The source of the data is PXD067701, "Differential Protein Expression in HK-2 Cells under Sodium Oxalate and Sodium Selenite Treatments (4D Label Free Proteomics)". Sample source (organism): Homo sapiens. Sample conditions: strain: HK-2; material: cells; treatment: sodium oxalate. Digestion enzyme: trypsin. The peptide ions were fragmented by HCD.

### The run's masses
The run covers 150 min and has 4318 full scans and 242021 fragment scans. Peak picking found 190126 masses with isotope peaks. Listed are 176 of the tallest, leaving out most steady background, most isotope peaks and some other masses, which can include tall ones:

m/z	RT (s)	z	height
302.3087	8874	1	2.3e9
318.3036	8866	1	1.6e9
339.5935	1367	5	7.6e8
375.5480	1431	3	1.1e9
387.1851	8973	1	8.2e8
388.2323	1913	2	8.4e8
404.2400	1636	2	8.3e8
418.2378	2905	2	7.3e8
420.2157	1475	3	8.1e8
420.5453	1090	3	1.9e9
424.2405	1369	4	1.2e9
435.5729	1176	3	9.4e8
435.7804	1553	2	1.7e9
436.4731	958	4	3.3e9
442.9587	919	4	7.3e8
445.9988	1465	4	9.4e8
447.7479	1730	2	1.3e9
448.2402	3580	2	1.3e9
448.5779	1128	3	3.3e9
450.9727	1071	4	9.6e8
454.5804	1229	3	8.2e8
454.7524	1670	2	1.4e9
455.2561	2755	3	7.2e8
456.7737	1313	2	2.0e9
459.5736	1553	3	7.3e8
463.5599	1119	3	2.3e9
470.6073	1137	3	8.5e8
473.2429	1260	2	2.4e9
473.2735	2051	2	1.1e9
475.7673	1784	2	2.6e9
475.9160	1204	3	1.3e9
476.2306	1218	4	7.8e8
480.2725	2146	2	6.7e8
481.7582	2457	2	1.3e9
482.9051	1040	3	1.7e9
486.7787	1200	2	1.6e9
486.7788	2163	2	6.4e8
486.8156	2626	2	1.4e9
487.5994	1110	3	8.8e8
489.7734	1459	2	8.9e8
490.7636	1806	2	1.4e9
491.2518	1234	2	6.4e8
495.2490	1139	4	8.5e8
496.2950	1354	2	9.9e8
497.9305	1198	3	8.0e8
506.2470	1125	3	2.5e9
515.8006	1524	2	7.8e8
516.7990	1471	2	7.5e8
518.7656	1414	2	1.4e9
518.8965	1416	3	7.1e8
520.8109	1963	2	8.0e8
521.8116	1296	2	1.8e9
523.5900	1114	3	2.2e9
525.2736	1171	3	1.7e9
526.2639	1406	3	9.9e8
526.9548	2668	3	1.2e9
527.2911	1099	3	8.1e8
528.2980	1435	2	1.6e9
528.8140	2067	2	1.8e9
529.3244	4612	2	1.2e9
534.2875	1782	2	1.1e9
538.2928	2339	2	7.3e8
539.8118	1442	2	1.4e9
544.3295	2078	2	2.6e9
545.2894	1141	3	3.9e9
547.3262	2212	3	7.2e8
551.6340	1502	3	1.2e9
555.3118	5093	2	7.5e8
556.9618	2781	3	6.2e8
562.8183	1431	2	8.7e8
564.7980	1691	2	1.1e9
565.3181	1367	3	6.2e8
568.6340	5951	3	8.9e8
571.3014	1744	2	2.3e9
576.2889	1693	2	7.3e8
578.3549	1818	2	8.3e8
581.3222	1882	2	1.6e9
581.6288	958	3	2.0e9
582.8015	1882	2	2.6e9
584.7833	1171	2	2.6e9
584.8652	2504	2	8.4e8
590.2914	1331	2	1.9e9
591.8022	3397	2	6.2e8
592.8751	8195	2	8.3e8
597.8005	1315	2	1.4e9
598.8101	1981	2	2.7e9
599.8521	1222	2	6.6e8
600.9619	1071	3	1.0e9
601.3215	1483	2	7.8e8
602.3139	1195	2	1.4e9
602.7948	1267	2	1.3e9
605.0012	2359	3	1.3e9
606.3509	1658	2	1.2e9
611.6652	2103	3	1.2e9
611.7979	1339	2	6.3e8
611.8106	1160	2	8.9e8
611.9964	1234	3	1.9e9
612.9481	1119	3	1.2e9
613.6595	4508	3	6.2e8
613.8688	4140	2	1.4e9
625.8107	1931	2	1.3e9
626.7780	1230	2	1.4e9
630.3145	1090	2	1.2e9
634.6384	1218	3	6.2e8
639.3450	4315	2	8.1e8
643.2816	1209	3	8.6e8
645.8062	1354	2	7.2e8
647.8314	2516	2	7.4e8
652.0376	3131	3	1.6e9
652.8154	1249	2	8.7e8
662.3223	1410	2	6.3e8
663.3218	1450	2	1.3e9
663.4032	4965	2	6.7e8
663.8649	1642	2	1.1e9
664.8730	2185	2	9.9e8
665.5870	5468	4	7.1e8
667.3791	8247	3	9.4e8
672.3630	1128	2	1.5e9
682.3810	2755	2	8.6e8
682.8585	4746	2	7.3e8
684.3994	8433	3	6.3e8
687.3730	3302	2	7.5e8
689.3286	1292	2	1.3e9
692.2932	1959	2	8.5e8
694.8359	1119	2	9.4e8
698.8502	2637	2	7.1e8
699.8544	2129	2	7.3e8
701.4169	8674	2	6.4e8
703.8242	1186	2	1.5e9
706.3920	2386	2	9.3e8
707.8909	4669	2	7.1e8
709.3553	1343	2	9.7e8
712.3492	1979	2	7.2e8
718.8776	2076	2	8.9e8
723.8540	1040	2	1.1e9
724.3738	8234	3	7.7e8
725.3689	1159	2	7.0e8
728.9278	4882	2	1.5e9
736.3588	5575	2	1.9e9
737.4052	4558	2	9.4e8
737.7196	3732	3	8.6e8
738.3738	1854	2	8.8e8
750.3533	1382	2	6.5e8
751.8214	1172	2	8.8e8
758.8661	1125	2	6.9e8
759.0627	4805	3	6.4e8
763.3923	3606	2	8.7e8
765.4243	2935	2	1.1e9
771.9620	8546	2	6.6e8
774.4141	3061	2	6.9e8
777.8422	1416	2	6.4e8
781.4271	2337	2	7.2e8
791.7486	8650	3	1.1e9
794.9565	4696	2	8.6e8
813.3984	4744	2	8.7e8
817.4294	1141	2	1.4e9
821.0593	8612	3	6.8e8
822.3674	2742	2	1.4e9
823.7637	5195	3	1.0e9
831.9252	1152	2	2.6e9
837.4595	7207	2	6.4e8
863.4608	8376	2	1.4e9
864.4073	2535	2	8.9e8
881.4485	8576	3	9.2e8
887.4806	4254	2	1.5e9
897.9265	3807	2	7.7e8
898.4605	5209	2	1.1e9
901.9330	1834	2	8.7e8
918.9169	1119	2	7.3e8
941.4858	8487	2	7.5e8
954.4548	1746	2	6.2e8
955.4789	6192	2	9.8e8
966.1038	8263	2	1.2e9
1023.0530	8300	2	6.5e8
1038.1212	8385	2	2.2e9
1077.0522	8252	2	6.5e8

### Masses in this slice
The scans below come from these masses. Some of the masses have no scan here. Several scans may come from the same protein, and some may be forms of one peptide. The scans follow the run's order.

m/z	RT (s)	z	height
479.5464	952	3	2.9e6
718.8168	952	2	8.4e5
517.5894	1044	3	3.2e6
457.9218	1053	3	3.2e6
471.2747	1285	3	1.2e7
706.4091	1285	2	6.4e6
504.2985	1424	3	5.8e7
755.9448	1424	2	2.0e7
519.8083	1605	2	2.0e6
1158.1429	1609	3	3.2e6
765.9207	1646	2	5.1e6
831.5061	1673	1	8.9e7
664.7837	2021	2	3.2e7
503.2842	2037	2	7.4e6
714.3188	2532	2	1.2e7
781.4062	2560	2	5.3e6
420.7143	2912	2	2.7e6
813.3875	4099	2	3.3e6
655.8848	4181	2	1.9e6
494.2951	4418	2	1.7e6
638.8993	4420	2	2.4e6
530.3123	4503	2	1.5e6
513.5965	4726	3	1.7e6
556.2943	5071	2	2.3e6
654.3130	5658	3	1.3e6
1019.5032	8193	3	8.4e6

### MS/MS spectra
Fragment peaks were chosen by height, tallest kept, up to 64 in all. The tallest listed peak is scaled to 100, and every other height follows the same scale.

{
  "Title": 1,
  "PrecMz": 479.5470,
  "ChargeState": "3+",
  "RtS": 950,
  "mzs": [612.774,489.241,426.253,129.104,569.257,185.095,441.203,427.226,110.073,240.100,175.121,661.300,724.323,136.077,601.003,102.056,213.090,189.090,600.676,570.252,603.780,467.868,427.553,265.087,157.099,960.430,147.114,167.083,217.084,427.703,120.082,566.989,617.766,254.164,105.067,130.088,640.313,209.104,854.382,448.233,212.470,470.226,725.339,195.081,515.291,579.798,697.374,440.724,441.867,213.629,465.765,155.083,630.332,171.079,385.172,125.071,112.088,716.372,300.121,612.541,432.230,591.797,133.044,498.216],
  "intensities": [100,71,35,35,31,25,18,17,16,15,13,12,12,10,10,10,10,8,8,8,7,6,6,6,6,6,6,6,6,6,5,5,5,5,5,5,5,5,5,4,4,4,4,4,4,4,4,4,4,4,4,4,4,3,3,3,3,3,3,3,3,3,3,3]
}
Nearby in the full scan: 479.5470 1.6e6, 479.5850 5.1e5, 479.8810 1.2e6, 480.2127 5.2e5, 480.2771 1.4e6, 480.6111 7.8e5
Best candidate: DPSC(+57.02)PRPEC(+57.02)YR (99%)
Fragment assignments:
612.774	y9++
489.241	y7++
569.257	y8++
185.095	a2
441.203	y10+++
175.121	y1
661.300	y10++
724.323	y5
136.077	imm Y
102.056	imm E
213.090	b2
254.164	int(PR)
195.081	b2-H2O
112.088	imm R-NH3
300.121	b3
133.044	imm C(cam)
498.216	y3

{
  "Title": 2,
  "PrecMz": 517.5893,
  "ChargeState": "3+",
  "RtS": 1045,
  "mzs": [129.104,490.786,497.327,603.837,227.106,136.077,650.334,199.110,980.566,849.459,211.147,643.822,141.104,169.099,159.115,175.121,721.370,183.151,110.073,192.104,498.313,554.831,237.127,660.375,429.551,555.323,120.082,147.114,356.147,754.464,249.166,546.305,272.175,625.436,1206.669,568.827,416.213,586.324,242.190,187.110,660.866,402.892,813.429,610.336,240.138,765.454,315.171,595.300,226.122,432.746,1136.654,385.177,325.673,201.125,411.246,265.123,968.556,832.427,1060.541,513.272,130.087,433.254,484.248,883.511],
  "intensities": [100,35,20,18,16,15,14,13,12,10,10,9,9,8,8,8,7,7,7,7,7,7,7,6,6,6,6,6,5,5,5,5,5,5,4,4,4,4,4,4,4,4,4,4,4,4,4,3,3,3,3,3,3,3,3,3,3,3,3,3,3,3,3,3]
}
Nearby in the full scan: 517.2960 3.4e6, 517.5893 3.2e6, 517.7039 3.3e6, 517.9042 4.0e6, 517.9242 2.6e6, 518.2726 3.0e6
Best candidate: YTPEEEQELEKR (90%)
Fragment assignments:
136.077	imm Y
643.822	y10++
175.121	y1
237.127	a2
429.551	y10+++
595.300	y9++
265.123	b2
1060.541	y8
Likely interfering peptide: LKPATDKDGKPLLPEPEEKPKPR, 5+, precursor 517.50. Ions: b2 242.190, y2 272.175, y4 497.327, y6 754.464, y7 883.511, y8 980.566, y10 1206.669

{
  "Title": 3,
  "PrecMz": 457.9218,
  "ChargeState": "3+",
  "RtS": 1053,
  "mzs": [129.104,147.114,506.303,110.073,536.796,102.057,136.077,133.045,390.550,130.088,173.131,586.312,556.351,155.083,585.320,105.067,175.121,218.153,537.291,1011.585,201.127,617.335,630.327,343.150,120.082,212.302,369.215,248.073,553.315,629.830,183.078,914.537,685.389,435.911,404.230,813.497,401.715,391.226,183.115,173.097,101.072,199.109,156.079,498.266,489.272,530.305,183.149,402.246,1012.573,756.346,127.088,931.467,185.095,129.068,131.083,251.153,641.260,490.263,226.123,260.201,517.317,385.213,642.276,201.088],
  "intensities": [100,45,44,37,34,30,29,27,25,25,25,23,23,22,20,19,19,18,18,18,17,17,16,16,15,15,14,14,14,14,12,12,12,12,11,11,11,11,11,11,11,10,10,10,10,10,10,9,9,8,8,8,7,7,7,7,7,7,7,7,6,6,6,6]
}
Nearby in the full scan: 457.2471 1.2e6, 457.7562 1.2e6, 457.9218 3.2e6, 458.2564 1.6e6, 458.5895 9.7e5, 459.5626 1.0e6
Best candidate: LSC(+57.02)PTKEPQIAK (99%)
Fragment assignments:
129.104	y1-H2O
147.114	y1
506.303	y9++
102.057	imm E
133.045	imm C(cam)
130.088	y1-NH3
173.131	a2
586.312	y10++
556.351	y5
218.153	y2
1011.585	y9
201.127	b2
630.327	y11++ M+1
343.150	b3-H2O
629.830	y11++
914.537	y8
685.389	y6
813.497	y7
183.115	b2-H2O
101.072	imm Q

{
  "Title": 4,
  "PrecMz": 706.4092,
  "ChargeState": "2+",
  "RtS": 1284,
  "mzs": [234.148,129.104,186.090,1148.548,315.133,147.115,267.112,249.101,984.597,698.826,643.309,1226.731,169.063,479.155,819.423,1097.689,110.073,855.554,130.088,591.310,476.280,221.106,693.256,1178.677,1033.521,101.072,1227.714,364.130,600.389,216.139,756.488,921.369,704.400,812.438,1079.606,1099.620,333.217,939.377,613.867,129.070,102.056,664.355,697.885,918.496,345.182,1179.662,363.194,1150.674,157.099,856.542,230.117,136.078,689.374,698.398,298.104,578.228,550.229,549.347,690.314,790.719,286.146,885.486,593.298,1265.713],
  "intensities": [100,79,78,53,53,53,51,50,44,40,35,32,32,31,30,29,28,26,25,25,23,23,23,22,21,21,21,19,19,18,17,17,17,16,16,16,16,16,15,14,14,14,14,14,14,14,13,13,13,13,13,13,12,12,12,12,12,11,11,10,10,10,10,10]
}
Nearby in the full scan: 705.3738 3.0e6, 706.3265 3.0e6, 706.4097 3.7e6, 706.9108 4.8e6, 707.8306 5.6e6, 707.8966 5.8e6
Best candidate: GQEIEVRPGIVSK (99%)
Fragment assignments:
234.148	y2
129.104	y1-H2O
186.090	b2
315.133	b3
147.115	y1
984.597	y9
1226.731	y11
169.063	b2-NH3
1097.689	y10
855.554	y8
130.088	y1-NH3
1178.677	b11
101.072	imm Q
216.139	y2-H2O
756.488	y7
812.438	b7
1079.606	b10
333.217	y3
613.867	y11++
102.056	imm E
1150.674	a11
549.347	y10++
1265.713	b12

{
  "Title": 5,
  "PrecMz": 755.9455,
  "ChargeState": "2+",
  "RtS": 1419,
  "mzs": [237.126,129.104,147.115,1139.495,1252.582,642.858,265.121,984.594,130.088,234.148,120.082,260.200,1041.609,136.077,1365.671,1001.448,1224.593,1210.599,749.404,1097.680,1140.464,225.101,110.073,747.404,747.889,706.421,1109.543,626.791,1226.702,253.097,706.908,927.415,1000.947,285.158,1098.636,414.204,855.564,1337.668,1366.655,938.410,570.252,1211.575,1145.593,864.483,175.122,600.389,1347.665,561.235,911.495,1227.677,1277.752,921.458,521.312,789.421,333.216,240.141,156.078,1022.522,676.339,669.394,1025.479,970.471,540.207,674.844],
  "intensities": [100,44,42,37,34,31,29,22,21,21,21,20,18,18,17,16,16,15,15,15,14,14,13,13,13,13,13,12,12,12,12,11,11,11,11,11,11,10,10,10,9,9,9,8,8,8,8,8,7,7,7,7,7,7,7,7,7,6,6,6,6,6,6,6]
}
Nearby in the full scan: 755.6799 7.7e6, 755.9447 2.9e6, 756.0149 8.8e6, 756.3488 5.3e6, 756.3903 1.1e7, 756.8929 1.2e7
Compared with scan 4, this peptide measures about 99.07 Da heavier. Shared peaks include scan 4's y1, y2, y3, y8, y9 and y10. Shifted by that mass: scan 4's b2 to 285.158 (b3 here), b3 to 414.204 (b4 here), b7 to 911.495 (b8 here), b11 to 1277.752 (b12 here).
Best candidate: VGQEIEVRPGIVSK (99%)
Fragment assignments:
129.104	a2
147.115	y1
984.594	y9
130.088	y1-NH3
234.148	y2
1097.680	y10
1226.702	y11
285.158	b3
414.204	b4
855.564	y8
600.389	y6
911.495	b8
1277.752	b12
333.216	y3
669.394	y12-NH3++

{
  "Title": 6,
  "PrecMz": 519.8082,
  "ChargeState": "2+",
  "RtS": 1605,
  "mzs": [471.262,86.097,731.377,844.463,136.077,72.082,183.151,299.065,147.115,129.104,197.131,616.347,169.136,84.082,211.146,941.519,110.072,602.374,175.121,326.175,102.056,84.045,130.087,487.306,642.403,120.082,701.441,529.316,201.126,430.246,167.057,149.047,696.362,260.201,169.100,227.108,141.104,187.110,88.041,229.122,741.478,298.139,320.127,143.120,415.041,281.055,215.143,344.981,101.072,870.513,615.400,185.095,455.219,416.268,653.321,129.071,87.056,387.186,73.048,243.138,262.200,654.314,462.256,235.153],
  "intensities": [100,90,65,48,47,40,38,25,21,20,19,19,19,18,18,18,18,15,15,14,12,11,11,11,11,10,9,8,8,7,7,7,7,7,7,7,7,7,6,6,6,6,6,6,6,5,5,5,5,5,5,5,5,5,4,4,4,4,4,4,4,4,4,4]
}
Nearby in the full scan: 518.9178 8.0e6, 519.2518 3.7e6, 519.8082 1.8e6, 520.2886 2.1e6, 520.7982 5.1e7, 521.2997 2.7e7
Best candidate: APEVLVSAPR (70%); alternatively none of these (30%)
Fragment assignments:
86.097	imm L/I
72.082	imm V
175.121	y1
326.175	int(PEV)
102.056	imm E
84.045	imm E-H2O
642.403	y6
529.316	y5
430.246	y4
169.100	b2
141.104	a2
741.478	y7
298.139	b3
870.513	y8

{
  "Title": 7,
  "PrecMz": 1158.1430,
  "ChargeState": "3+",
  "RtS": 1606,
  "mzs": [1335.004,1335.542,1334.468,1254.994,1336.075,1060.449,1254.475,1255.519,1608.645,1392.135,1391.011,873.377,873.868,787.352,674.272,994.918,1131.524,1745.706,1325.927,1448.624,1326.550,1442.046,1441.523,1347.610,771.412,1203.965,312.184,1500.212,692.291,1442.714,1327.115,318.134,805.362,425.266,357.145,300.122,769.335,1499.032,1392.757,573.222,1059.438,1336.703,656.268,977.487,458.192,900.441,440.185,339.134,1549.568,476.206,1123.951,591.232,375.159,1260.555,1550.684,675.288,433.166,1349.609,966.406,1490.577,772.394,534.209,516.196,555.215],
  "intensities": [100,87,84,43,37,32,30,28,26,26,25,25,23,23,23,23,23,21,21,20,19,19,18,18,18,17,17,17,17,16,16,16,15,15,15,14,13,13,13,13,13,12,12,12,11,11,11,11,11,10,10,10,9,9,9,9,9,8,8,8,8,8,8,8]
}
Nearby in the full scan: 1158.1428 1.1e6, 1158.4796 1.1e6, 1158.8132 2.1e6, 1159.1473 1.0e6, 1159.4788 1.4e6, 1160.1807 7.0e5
Best candidate: GTSETDTIC(+57.02)TC(+57.02)EEGWHC(+57.02)TSEAC(+57.02)ESC(+57.02)VLHR (99%)
Fragment assignments:
1060.449	y8
1254.475	y20++
1608.645	y13
873.377	y14++
787.352	b8-H2O
674.272	b7-H2O
994.918	y16++
1131.524	y9
1745.706	y14
1448.624	y12
1347.610	y11
771.412	y6
1203.965	y19++
312.184	y2
318.134	int(TSE)
805.362	b8
425.266	y3
357.145	b4-H2O
300.122	int(TSE-H2O)
573.222	b6-H2O
1059.438	y17++
458.192	b5-H2O
900.441	y7
476.206	b5
1123.951	y18++
591.232	b6
375.159	b4
1260.555	y10
966.406	y15++
1490.577	y24-NH3++

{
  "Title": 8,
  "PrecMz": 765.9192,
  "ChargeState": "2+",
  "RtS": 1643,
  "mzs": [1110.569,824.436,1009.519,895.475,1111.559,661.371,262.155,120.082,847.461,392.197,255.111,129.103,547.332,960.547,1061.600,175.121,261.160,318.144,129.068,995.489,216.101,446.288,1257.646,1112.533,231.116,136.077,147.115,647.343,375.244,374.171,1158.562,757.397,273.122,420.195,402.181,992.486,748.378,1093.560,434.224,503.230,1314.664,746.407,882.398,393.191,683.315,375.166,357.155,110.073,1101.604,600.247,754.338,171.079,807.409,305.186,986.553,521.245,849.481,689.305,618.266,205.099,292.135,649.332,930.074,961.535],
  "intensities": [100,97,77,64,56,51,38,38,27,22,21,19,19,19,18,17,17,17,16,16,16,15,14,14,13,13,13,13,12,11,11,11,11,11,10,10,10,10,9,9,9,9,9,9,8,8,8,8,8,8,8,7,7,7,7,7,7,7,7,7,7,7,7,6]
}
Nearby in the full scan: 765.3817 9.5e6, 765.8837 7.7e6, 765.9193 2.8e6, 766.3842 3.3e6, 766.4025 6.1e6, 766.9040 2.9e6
Best candidate: LGGNQTLTVNVEGTK (90%)
Fragment assignments:
847.461	y8
129.103	y1-H2O
960.547	y9
1061.600	y10
147.115	y1
647.343	y6
757.397	precursor-NH3++
434.224	y4
746.407	y7
305.186	y3

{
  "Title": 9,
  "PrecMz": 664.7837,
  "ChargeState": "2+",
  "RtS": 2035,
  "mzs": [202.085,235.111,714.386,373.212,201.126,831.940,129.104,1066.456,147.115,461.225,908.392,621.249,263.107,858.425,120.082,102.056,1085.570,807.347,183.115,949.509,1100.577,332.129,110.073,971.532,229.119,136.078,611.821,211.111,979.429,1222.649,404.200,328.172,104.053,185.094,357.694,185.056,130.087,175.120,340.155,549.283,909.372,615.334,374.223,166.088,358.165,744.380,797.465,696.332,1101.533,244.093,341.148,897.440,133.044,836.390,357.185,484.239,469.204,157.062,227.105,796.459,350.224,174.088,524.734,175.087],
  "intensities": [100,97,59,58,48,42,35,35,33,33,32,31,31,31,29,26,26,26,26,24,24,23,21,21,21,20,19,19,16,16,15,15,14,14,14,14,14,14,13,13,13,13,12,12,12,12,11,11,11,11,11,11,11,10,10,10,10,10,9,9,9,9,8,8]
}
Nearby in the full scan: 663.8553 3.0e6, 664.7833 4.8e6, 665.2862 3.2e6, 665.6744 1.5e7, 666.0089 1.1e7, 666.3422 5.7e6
Best candidate: DFSATWC(+57.02)GPC(+57.02)K (99%)
Fragment assignments:
235.111	a2
129.104	y1-H2O
1066.456	y9
147.115	y1
461.225	y4
908.392	y7
621.249	y5
263.107	b2
120.082	imm F
807.347	y6
332.129	b3-H2O
979.429	y8
404.200	y3
130.087	y1-NH3
133.044	imm C(cam)
524.734	y9-H2O++

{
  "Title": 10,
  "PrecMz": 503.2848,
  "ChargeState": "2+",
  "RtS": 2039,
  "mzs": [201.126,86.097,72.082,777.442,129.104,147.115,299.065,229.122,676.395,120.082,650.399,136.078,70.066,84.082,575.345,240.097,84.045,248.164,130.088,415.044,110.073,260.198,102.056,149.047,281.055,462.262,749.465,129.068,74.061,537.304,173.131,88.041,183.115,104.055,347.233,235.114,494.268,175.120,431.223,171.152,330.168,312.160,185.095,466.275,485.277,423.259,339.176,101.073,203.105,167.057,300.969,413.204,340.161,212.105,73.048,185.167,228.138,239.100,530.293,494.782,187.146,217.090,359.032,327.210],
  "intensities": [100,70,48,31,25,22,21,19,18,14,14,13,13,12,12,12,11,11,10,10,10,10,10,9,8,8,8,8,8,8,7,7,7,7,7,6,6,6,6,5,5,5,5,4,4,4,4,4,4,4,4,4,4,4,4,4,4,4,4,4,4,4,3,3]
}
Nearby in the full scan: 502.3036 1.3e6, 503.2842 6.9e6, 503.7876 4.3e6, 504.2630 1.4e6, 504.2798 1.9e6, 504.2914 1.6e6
Best candidate: DLTTLDVTK (99%)
Fragment assignments:
201.126	a2
86.097	imm L/I
72.082	imm V
777.442	y7
129.104	y1-H2O
147.115	y1
229.122	b2
676.395	y6
84.082	imm K-NH3
575.345	y5
248.164	y2
130.088	y1-NH3
462.262	y4
74.061	imm T
88.041	a1
347.233	y3
431.223	b4
330.168	b3
312.160	b3-H2O
185.095	int(TT-H2O)
203.105	int(TT)
413.204	b4-H2O

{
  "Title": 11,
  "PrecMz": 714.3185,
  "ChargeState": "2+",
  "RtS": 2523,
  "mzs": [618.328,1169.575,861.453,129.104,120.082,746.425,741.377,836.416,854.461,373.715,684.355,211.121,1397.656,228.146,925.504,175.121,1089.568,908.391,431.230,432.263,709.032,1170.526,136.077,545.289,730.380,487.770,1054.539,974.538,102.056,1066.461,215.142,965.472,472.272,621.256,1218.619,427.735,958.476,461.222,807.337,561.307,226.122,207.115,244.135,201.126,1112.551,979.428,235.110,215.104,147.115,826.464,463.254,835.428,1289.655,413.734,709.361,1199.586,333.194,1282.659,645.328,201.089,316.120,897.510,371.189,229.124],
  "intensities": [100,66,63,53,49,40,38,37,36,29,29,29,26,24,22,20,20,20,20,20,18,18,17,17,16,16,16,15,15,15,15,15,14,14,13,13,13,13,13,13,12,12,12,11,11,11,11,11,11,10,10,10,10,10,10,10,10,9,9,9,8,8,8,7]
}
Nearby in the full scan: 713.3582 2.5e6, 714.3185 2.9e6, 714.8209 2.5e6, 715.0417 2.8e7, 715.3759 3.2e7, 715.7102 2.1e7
Against scan 9, the neutral mass is about 99.07 Da heavier. The peaks in common include that scan's y1, y4, y5, y6, y7, y8 and y9.
Best candidate: VDFSATWC(+57.02)GPC(+57.02)K (90%)
Fragment assignments:
129.104	y1-H2O
120.082	imm F
908.391	y7
1066.461	y9
621.256	y5
461.222	y4
807.337	y6
979.428	y8
215.104	b2
147.115	y1

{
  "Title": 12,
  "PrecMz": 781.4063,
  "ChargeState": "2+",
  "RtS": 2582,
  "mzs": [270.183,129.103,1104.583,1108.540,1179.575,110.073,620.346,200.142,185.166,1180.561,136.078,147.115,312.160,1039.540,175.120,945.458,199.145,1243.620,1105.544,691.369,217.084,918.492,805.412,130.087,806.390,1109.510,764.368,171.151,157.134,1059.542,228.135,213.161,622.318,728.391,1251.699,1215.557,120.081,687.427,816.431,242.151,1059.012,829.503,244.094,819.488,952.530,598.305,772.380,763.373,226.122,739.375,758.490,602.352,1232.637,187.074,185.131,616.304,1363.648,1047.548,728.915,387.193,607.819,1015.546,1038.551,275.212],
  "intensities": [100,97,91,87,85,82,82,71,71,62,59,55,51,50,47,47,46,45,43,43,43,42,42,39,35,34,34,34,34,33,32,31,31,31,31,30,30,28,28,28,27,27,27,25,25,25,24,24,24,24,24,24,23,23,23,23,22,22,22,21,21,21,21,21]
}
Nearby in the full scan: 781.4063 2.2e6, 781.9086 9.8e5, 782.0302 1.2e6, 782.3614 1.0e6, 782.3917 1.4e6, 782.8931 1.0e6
Best candidate: DTIQGELNAPTQFK (99%)
Fragment assignments:
129.103	y1-H2O
1104.583	y10
620.346	y5
147.115	y1
312.160	b3-H2O
691.369	y6
217.084	b2
918.492	y8
805.412	y7
130.087	y1-NH3
120.081	imm F
772.380	precursor-H2O++
739.375	b7-H2O
1232.637	y11
1047.548	y9
607.819	y11-H2O++

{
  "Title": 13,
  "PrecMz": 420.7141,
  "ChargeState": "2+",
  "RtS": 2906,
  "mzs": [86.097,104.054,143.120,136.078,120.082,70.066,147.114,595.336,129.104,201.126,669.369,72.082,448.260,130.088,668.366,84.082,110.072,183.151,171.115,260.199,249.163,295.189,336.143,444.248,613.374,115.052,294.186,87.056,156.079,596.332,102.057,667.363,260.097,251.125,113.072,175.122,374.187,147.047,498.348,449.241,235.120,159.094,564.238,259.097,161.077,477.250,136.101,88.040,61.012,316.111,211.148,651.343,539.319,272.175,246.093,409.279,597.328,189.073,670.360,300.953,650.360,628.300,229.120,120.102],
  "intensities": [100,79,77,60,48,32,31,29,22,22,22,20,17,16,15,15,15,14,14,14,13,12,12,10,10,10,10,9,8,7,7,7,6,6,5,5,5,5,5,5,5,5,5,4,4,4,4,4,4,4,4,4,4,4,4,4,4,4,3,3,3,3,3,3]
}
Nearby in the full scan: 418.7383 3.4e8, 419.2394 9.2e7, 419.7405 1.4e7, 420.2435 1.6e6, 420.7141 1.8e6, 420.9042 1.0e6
Best candidate: GGMFGMLK (98%)
Fragment assignments:
86.097	imm L/I
104.054	imm M
120.082	imm F
147.114	y1
595.336	y5
129.104	y1-H2O
448.260	y4
130.088	y1-NH3
84.082	imm K-NH3
260.199	y2
336.143	int(GMF)
115.052	b2
87.056	a2
246.093	b3

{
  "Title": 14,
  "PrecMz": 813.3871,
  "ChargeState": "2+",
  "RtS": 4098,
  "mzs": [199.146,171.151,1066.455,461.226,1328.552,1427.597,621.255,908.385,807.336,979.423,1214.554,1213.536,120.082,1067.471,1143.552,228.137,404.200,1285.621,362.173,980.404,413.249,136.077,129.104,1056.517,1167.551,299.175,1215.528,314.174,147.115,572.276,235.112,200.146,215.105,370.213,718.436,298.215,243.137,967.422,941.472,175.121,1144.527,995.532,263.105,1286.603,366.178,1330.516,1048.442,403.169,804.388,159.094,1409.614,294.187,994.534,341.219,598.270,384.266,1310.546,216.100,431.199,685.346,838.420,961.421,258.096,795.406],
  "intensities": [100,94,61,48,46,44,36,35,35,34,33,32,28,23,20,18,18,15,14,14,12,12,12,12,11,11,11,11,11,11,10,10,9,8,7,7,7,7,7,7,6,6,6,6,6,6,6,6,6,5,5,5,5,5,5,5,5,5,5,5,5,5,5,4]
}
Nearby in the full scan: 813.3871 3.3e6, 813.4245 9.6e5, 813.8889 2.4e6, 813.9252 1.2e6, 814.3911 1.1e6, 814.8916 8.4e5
Relative to scan 11, the neutral mass is about 198.14 Da heavier. The peaks in common include that scan's y1, y4, y5, y6, y7, y8 and y9.
Best candidate: VVVDFSATWC(+57.02)GPC(+57.02)K (99%)
Fragment assignments:
199.146	b2
171.151	a2
1066.455	y9
461.226	y4
1328.552	y11
621.255	y5
908.385	y7
807.336	y6
979.423	y8
1213.536	y10
120.082	imm F
404.200	y3
362.173	int(VDF)
129.104	y1-H2O
314.174	int(VVD)
147.115	y1
235.112	int(FS)
215.105	int(VD)
298.215	b3
263.105	int(DF)
1048.442	y9-H2O
159.094	imm W
1409.614	y12-H2O
1310.546	y11-H2O
961.421	y8-H2O
258.096	int(PC(+57.02))

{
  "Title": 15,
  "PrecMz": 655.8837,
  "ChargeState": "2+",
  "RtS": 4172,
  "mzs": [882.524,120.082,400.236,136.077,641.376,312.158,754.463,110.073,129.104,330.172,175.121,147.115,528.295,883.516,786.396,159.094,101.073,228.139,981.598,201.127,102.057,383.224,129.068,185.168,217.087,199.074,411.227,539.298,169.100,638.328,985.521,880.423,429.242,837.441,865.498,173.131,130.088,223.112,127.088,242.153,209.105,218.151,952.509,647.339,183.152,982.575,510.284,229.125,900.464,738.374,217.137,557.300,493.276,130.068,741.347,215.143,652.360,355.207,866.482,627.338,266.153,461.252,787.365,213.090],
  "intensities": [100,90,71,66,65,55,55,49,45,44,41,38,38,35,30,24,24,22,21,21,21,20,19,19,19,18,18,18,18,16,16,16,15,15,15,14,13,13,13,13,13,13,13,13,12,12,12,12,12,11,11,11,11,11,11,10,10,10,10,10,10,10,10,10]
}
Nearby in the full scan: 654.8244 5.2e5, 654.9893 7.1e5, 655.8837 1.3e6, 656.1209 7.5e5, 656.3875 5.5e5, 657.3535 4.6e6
Best candidate: ESLVQILQPQR (99%)
Fragment assignments:
882.524	y7
400.236	y3
641.376	y5
312.158	b3-H2O
754.463	y6
330.172	b3
175.121	y1
528.295	y4
101.073	imm Q
981.598	y8
102.057	a1
217.087	b2
199.074	b2-H2O
411.227	b4-H2O
539.298	b5-H2O
429.242	b4
865.498	y7-NH3
510.284	y4-H2O
557.300	b5

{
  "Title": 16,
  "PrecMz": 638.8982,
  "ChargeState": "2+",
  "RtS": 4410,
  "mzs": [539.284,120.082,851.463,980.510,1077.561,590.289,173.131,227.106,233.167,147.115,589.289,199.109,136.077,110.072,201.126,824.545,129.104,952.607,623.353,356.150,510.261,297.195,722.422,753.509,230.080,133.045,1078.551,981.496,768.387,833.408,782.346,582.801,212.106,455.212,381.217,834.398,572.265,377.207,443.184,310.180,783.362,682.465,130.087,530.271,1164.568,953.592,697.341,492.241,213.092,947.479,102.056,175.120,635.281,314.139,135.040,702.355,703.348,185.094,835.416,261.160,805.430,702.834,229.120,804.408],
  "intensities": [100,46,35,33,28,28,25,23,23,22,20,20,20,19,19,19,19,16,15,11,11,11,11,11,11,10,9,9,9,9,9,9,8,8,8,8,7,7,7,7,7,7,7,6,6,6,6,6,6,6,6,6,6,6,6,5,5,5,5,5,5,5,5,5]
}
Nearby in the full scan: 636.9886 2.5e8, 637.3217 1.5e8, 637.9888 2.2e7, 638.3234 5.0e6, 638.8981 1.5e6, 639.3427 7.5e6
Best candidate: GPGLQAAVVLPVR (85%); alternatively none of these (15%)
Fragment assignments:
824.545	y8
952.607	y9
753.509	y7
212.106	b3
682.465	y6
175.120	y1

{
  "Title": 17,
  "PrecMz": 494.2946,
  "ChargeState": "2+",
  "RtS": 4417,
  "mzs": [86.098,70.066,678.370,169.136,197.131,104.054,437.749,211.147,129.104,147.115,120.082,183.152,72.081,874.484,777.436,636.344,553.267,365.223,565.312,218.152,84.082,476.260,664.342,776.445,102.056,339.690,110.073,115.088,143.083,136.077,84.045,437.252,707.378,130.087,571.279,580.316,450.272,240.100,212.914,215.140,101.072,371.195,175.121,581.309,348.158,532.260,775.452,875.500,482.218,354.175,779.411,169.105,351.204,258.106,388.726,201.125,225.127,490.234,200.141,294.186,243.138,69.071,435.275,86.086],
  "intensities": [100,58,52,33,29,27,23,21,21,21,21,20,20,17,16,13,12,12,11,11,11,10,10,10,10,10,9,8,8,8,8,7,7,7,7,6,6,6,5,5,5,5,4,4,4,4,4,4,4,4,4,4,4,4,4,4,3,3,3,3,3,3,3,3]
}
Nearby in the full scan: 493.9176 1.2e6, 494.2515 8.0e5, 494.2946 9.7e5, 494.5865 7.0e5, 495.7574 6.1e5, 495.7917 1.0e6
Best candidate: IPVPMVGFK (99%)
Fragment assignments:
86.098	imm L/I
70.066	imm P
678.370	y6
169.136	int(PV-CO)
197.131	int(PV)
104.054	imm M
437.749	y8++
211.147	b2
129.104	y1-H2O
147.115	y1
120.082	imm F
183.152	a2
72.081	imm V
874.484	y8
777.436	y7
84.082	imm K-NH3
339.690	y6++
130.087	y1-NH3
450.272	y4
581.309	y5
532.260	int(PMVGF)
351.204	y3
294.186	y2

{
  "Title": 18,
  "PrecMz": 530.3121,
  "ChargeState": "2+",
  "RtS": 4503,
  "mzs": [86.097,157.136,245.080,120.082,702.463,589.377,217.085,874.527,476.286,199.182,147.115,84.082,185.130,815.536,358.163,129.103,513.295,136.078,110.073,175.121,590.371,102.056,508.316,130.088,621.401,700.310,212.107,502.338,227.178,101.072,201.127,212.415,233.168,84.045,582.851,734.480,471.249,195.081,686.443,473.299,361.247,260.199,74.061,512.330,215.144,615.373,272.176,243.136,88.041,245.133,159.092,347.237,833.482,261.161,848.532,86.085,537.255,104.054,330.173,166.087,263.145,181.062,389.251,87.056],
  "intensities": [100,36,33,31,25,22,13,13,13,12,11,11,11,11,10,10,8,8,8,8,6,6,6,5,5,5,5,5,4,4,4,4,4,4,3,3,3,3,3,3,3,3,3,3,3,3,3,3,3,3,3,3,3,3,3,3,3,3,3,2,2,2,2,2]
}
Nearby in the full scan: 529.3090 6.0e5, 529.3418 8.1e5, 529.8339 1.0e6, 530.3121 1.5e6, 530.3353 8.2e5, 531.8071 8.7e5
Best candidate: DEILLSLTR (99%)
Fragment assignments:
86.097	imm L/I
245.080	b2
702.463	y6
589.377	y5
217.085	a2
476.286	y4
199.182	int(IL-CO)
815.536	y7
358.163	b3
175.121	y1
102.056	imm E
227.178	int(IL)
84.045	imm E-H2O
471.249	b4
74.061	imm T
243.136	int(EI)
88.041	a1
330.173	a3
389.251	y3

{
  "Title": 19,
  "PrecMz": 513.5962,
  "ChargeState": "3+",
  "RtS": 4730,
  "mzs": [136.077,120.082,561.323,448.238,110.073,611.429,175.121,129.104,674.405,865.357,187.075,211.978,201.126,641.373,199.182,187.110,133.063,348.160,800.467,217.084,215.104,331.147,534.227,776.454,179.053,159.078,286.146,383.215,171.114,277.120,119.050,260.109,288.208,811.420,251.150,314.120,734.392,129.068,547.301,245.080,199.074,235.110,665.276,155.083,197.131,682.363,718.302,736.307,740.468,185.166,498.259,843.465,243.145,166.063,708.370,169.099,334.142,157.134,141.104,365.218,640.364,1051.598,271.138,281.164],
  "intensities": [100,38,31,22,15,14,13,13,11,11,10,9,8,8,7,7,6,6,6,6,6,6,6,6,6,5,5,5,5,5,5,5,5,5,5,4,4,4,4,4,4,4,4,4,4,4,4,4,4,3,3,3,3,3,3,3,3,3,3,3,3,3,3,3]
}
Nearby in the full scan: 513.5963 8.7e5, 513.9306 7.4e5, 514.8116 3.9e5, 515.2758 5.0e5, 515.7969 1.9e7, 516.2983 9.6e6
Best candidate: DEDKFTEILC(+57.02)LR (99%)
Fragment assignments:
120.082	imm F
561.323	y4
448.238	y3
175.121	y1
674.405	y5
865.357	b7
217.084	a2
288.208	y2
245.080	b2
718.302	b6-H2O
736.307	b6
281.164	y4++

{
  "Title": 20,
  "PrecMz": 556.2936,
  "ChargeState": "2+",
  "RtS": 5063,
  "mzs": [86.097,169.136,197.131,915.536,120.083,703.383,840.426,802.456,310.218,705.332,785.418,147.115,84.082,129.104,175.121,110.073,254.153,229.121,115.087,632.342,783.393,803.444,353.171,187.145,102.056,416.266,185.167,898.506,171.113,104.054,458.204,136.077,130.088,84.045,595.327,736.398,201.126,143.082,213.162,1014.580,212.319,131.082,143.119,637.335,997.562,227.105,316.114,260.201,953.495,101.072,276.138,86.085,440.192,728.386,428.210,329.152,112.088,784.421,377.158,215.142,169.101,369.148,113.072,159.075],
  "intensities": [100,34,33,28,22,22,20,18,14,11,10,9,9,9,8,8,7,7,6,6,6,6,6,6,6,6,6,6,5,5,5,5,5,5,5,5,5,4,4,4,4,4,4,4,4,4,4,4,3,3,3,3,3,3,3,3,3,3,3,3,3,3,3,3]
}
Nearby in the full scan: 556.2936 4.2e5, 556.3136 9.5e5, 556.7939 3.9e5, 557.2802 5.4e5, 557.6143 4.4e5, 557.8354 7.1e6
Compared with scan 13, this peptide measures about 271.16 Da heavier. The peaks in common include that scan's y1, y2 and y5.
Best candidate: GTLGGMFGMLK (99%)
Fragment assignments:
86.097	imm L/I
120.083	imm F
840.426	y8
147.115	y1
84.082	imm K-NH3
129.104	y1-H2O
254.153	b3-H2O
783.393	y7
104.054	imm M
130.088	y1-NH3
595.327	y5
131.082	a2
260.201	y2
953.495	y9
159.075	b2

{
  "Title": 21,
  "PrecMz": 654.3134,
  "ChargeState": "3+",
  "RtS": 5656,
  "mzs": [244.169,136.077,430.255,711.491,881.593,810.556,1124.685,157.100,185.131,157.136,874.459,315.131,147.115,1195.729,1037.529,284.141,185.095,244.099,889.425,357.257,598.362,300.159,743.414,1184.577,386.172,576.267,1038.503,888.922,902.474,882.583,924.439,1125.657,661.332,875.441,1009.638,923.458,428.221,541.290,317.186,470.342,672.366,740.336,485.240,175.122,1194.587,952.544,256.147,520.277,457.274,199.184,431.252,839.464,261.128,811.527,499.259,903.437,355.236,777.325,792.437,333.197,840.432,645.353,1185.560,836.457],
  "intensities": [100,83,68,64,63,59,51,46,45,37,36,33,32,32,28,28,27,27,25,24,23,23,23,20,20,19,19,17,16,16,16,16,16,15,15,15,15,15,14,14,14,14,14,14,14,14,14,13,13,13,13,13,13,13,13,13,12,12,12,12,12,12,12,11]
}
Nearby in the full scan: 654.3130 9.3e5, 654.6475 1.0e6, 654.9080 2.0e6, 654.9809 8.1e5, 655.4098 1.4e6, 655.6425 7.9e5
Best candidate: SPYYEHFYMALEPWK (99%)
Fragment assignments:
136.077	imm Y
430.255	y3
157.100	a2
874.459	y7
147.115	y1
1037.529	y8
185.095	b2
889.425	y13++ M+1
743.414	y6
1184.577	y9
888.922	y13++
661.332	y10++
541.290	y4-H2O
777.325	b6
333.197	y2

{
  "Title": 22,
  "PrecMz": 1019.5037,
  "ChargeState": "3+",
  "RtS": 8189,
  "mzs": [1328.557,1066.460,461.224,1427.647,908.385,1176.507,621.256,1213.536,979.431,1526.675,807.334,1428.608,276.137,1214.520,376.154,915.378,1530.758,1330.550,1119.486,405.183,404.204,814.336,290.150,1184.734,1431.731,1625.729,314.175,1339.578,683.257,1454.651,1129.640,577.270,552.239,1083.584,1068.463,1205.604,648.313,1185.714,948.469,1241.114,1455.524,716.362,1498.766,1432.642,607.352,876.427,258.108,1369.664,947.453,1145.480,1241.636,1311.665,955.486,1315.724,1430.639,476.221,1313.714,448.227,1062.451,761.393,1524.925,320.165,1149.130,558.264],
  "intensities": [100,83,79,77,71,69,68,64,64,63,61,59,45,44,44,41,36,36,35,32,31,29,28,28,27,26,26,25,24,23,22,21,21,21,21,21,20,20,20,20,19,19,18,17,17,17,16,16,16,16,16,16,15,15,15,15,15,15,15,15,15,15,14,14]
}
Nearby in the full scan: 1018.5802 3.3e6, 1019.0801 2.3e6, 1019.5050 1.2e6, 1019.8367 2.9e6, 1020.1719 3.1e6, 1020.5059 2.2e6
Against scan 14, the neutral mass is about 1430.73 Da heavier. Shared peaks include scan 14's y4, y5, y6, y7, y8, y9, y10 and y11.
Best candidate: TAFQEALDAAGDKLVVVDFSATWC(+57.02)GPC(+57.02)K (99%)
Fragment assignments:
1328.557	y11
1066.460	y9
461.224	y4
1427.647	y12
908.385	y7
621.256	y5
1213.536	y10
979.431	y8
1526.675	y13
807.334	y6
276.137	int(FQ)
405.183	int(FQE)
404.204	y3
1431.731	b14
1625.729	y14
314.175	int(EAL)
577.270	b5
648.313	b6
716.362	b14++
876.427	b8
947.453	b9
476.221	int(AFQE)
448.227	b4
761.393	b7
320.165	b3

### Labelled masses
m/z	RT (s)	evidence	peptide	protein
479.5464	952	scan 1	DPSC(+57.02)PRPEC(+57.02)YR	EIF2S3 (or a close relative)
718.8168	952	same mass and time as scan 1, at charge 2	DPSC(+57.02)PRPEC(+57.02)YR	EIF2S3 (or a close relative)
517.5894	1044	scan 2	YTPEEEQELEKR	ITPRID2
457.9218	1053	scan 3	LSC(+57.02)PTKEPQIAK	POGLUT3
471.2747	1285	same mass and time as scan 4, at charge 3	GQEIEVRPGIVSK	EIF2S3
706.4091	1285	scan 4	GQEIEVRPGIVSK	EIF2S3
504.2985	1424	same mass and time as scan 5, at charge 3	VGQEIEVRPGIVSK	EIF2S3
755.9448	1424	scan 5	VGQEIEVRPGIVSK	EIF2S3
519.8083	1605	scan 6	APEVLVSAPR (uncertain)	POGLUT3, if the peptide is right
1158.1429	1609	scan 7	GTSETDTIC(+57.02)TC(+57.02)EEGWHC(+57.02)TSEAC(+57.02)ESC(+57.02)VLHR	CD40
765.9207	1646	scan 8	LGGNQTLTVNVEGTK	NUP54
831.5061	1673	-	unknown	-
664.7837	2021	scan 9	DFSATWC(+57.02)GPC(+57.02)K	TXN
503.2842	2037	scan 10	DLTTLDVTK	EIF2S3 (or a close relative)
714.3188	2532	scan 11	VDFSATWC(+57.02)GPC(+57.02)K	TXN
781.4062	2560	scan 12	DTIQGELNAPTQFK	NUP54
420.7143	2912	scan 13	GGMFGMLK	SRPRA
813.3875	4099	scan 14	VVVDFSATWC(+57.02)GPC(+57.02)K	TXN
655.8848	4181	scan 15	ESLVQILQPQR	SRPRA
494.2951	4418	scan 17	IPVPMVGFK	NUP54
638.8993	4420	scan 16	GPGLQAAVVLPVR	POGLUT3
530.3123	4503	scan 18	DEILLSLTR	POGLUT3
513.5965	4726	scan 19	DEDKFTEILC(+57.02)LR	ANXA3
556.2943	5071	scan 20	GTLGGMFGMLK	SRPRA
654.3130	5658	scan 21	SPYYEHFYMALEPWK	POGLUT3
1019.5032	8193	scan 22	TAFQEALDAAGDKLVVVDFSATWC(+57.02)GPC(+57.02)K	TXN

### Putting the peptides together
- Scans 1, 4, 5 and 10: 4 peptides of Eukaryotic translation initiation factor 2 subunit 3 (EIF2S3, P41091). These scans cover residues 19-27, 93-103 and 290-303 of its 472 residues. 2 of the peptides could also come from a close relative.
- Scans 3, 16, 18 and 21: 4 peptides of Protein O-glucosyltransferase 3 (POGLUT3, Q7Z4H8). These scans cover residues 36-48, 154-165, 219-227 and 397-411 of its 507 residues. Scan 6 may belong here too.
- Scans 8, 12 and 17: 3 peptides of Nucleoporin p54 (NUP54, Q7Z3B4). These scans cover residues 217-231, 323-331 and 415-428 of its 507 residues.
- Scans 9, 11, 14 and 22: 4 peptides of Thioredoxin (TXN, P10599). These scans cover residues 9-36 of its 105 residues.
- Scans 13, 15 and 20: 3 peptides of Signal recognition particle receptor subunit alpha (SRPRA, P08240). These scans cover residues 315-325 and 391-401 of its 638 residues.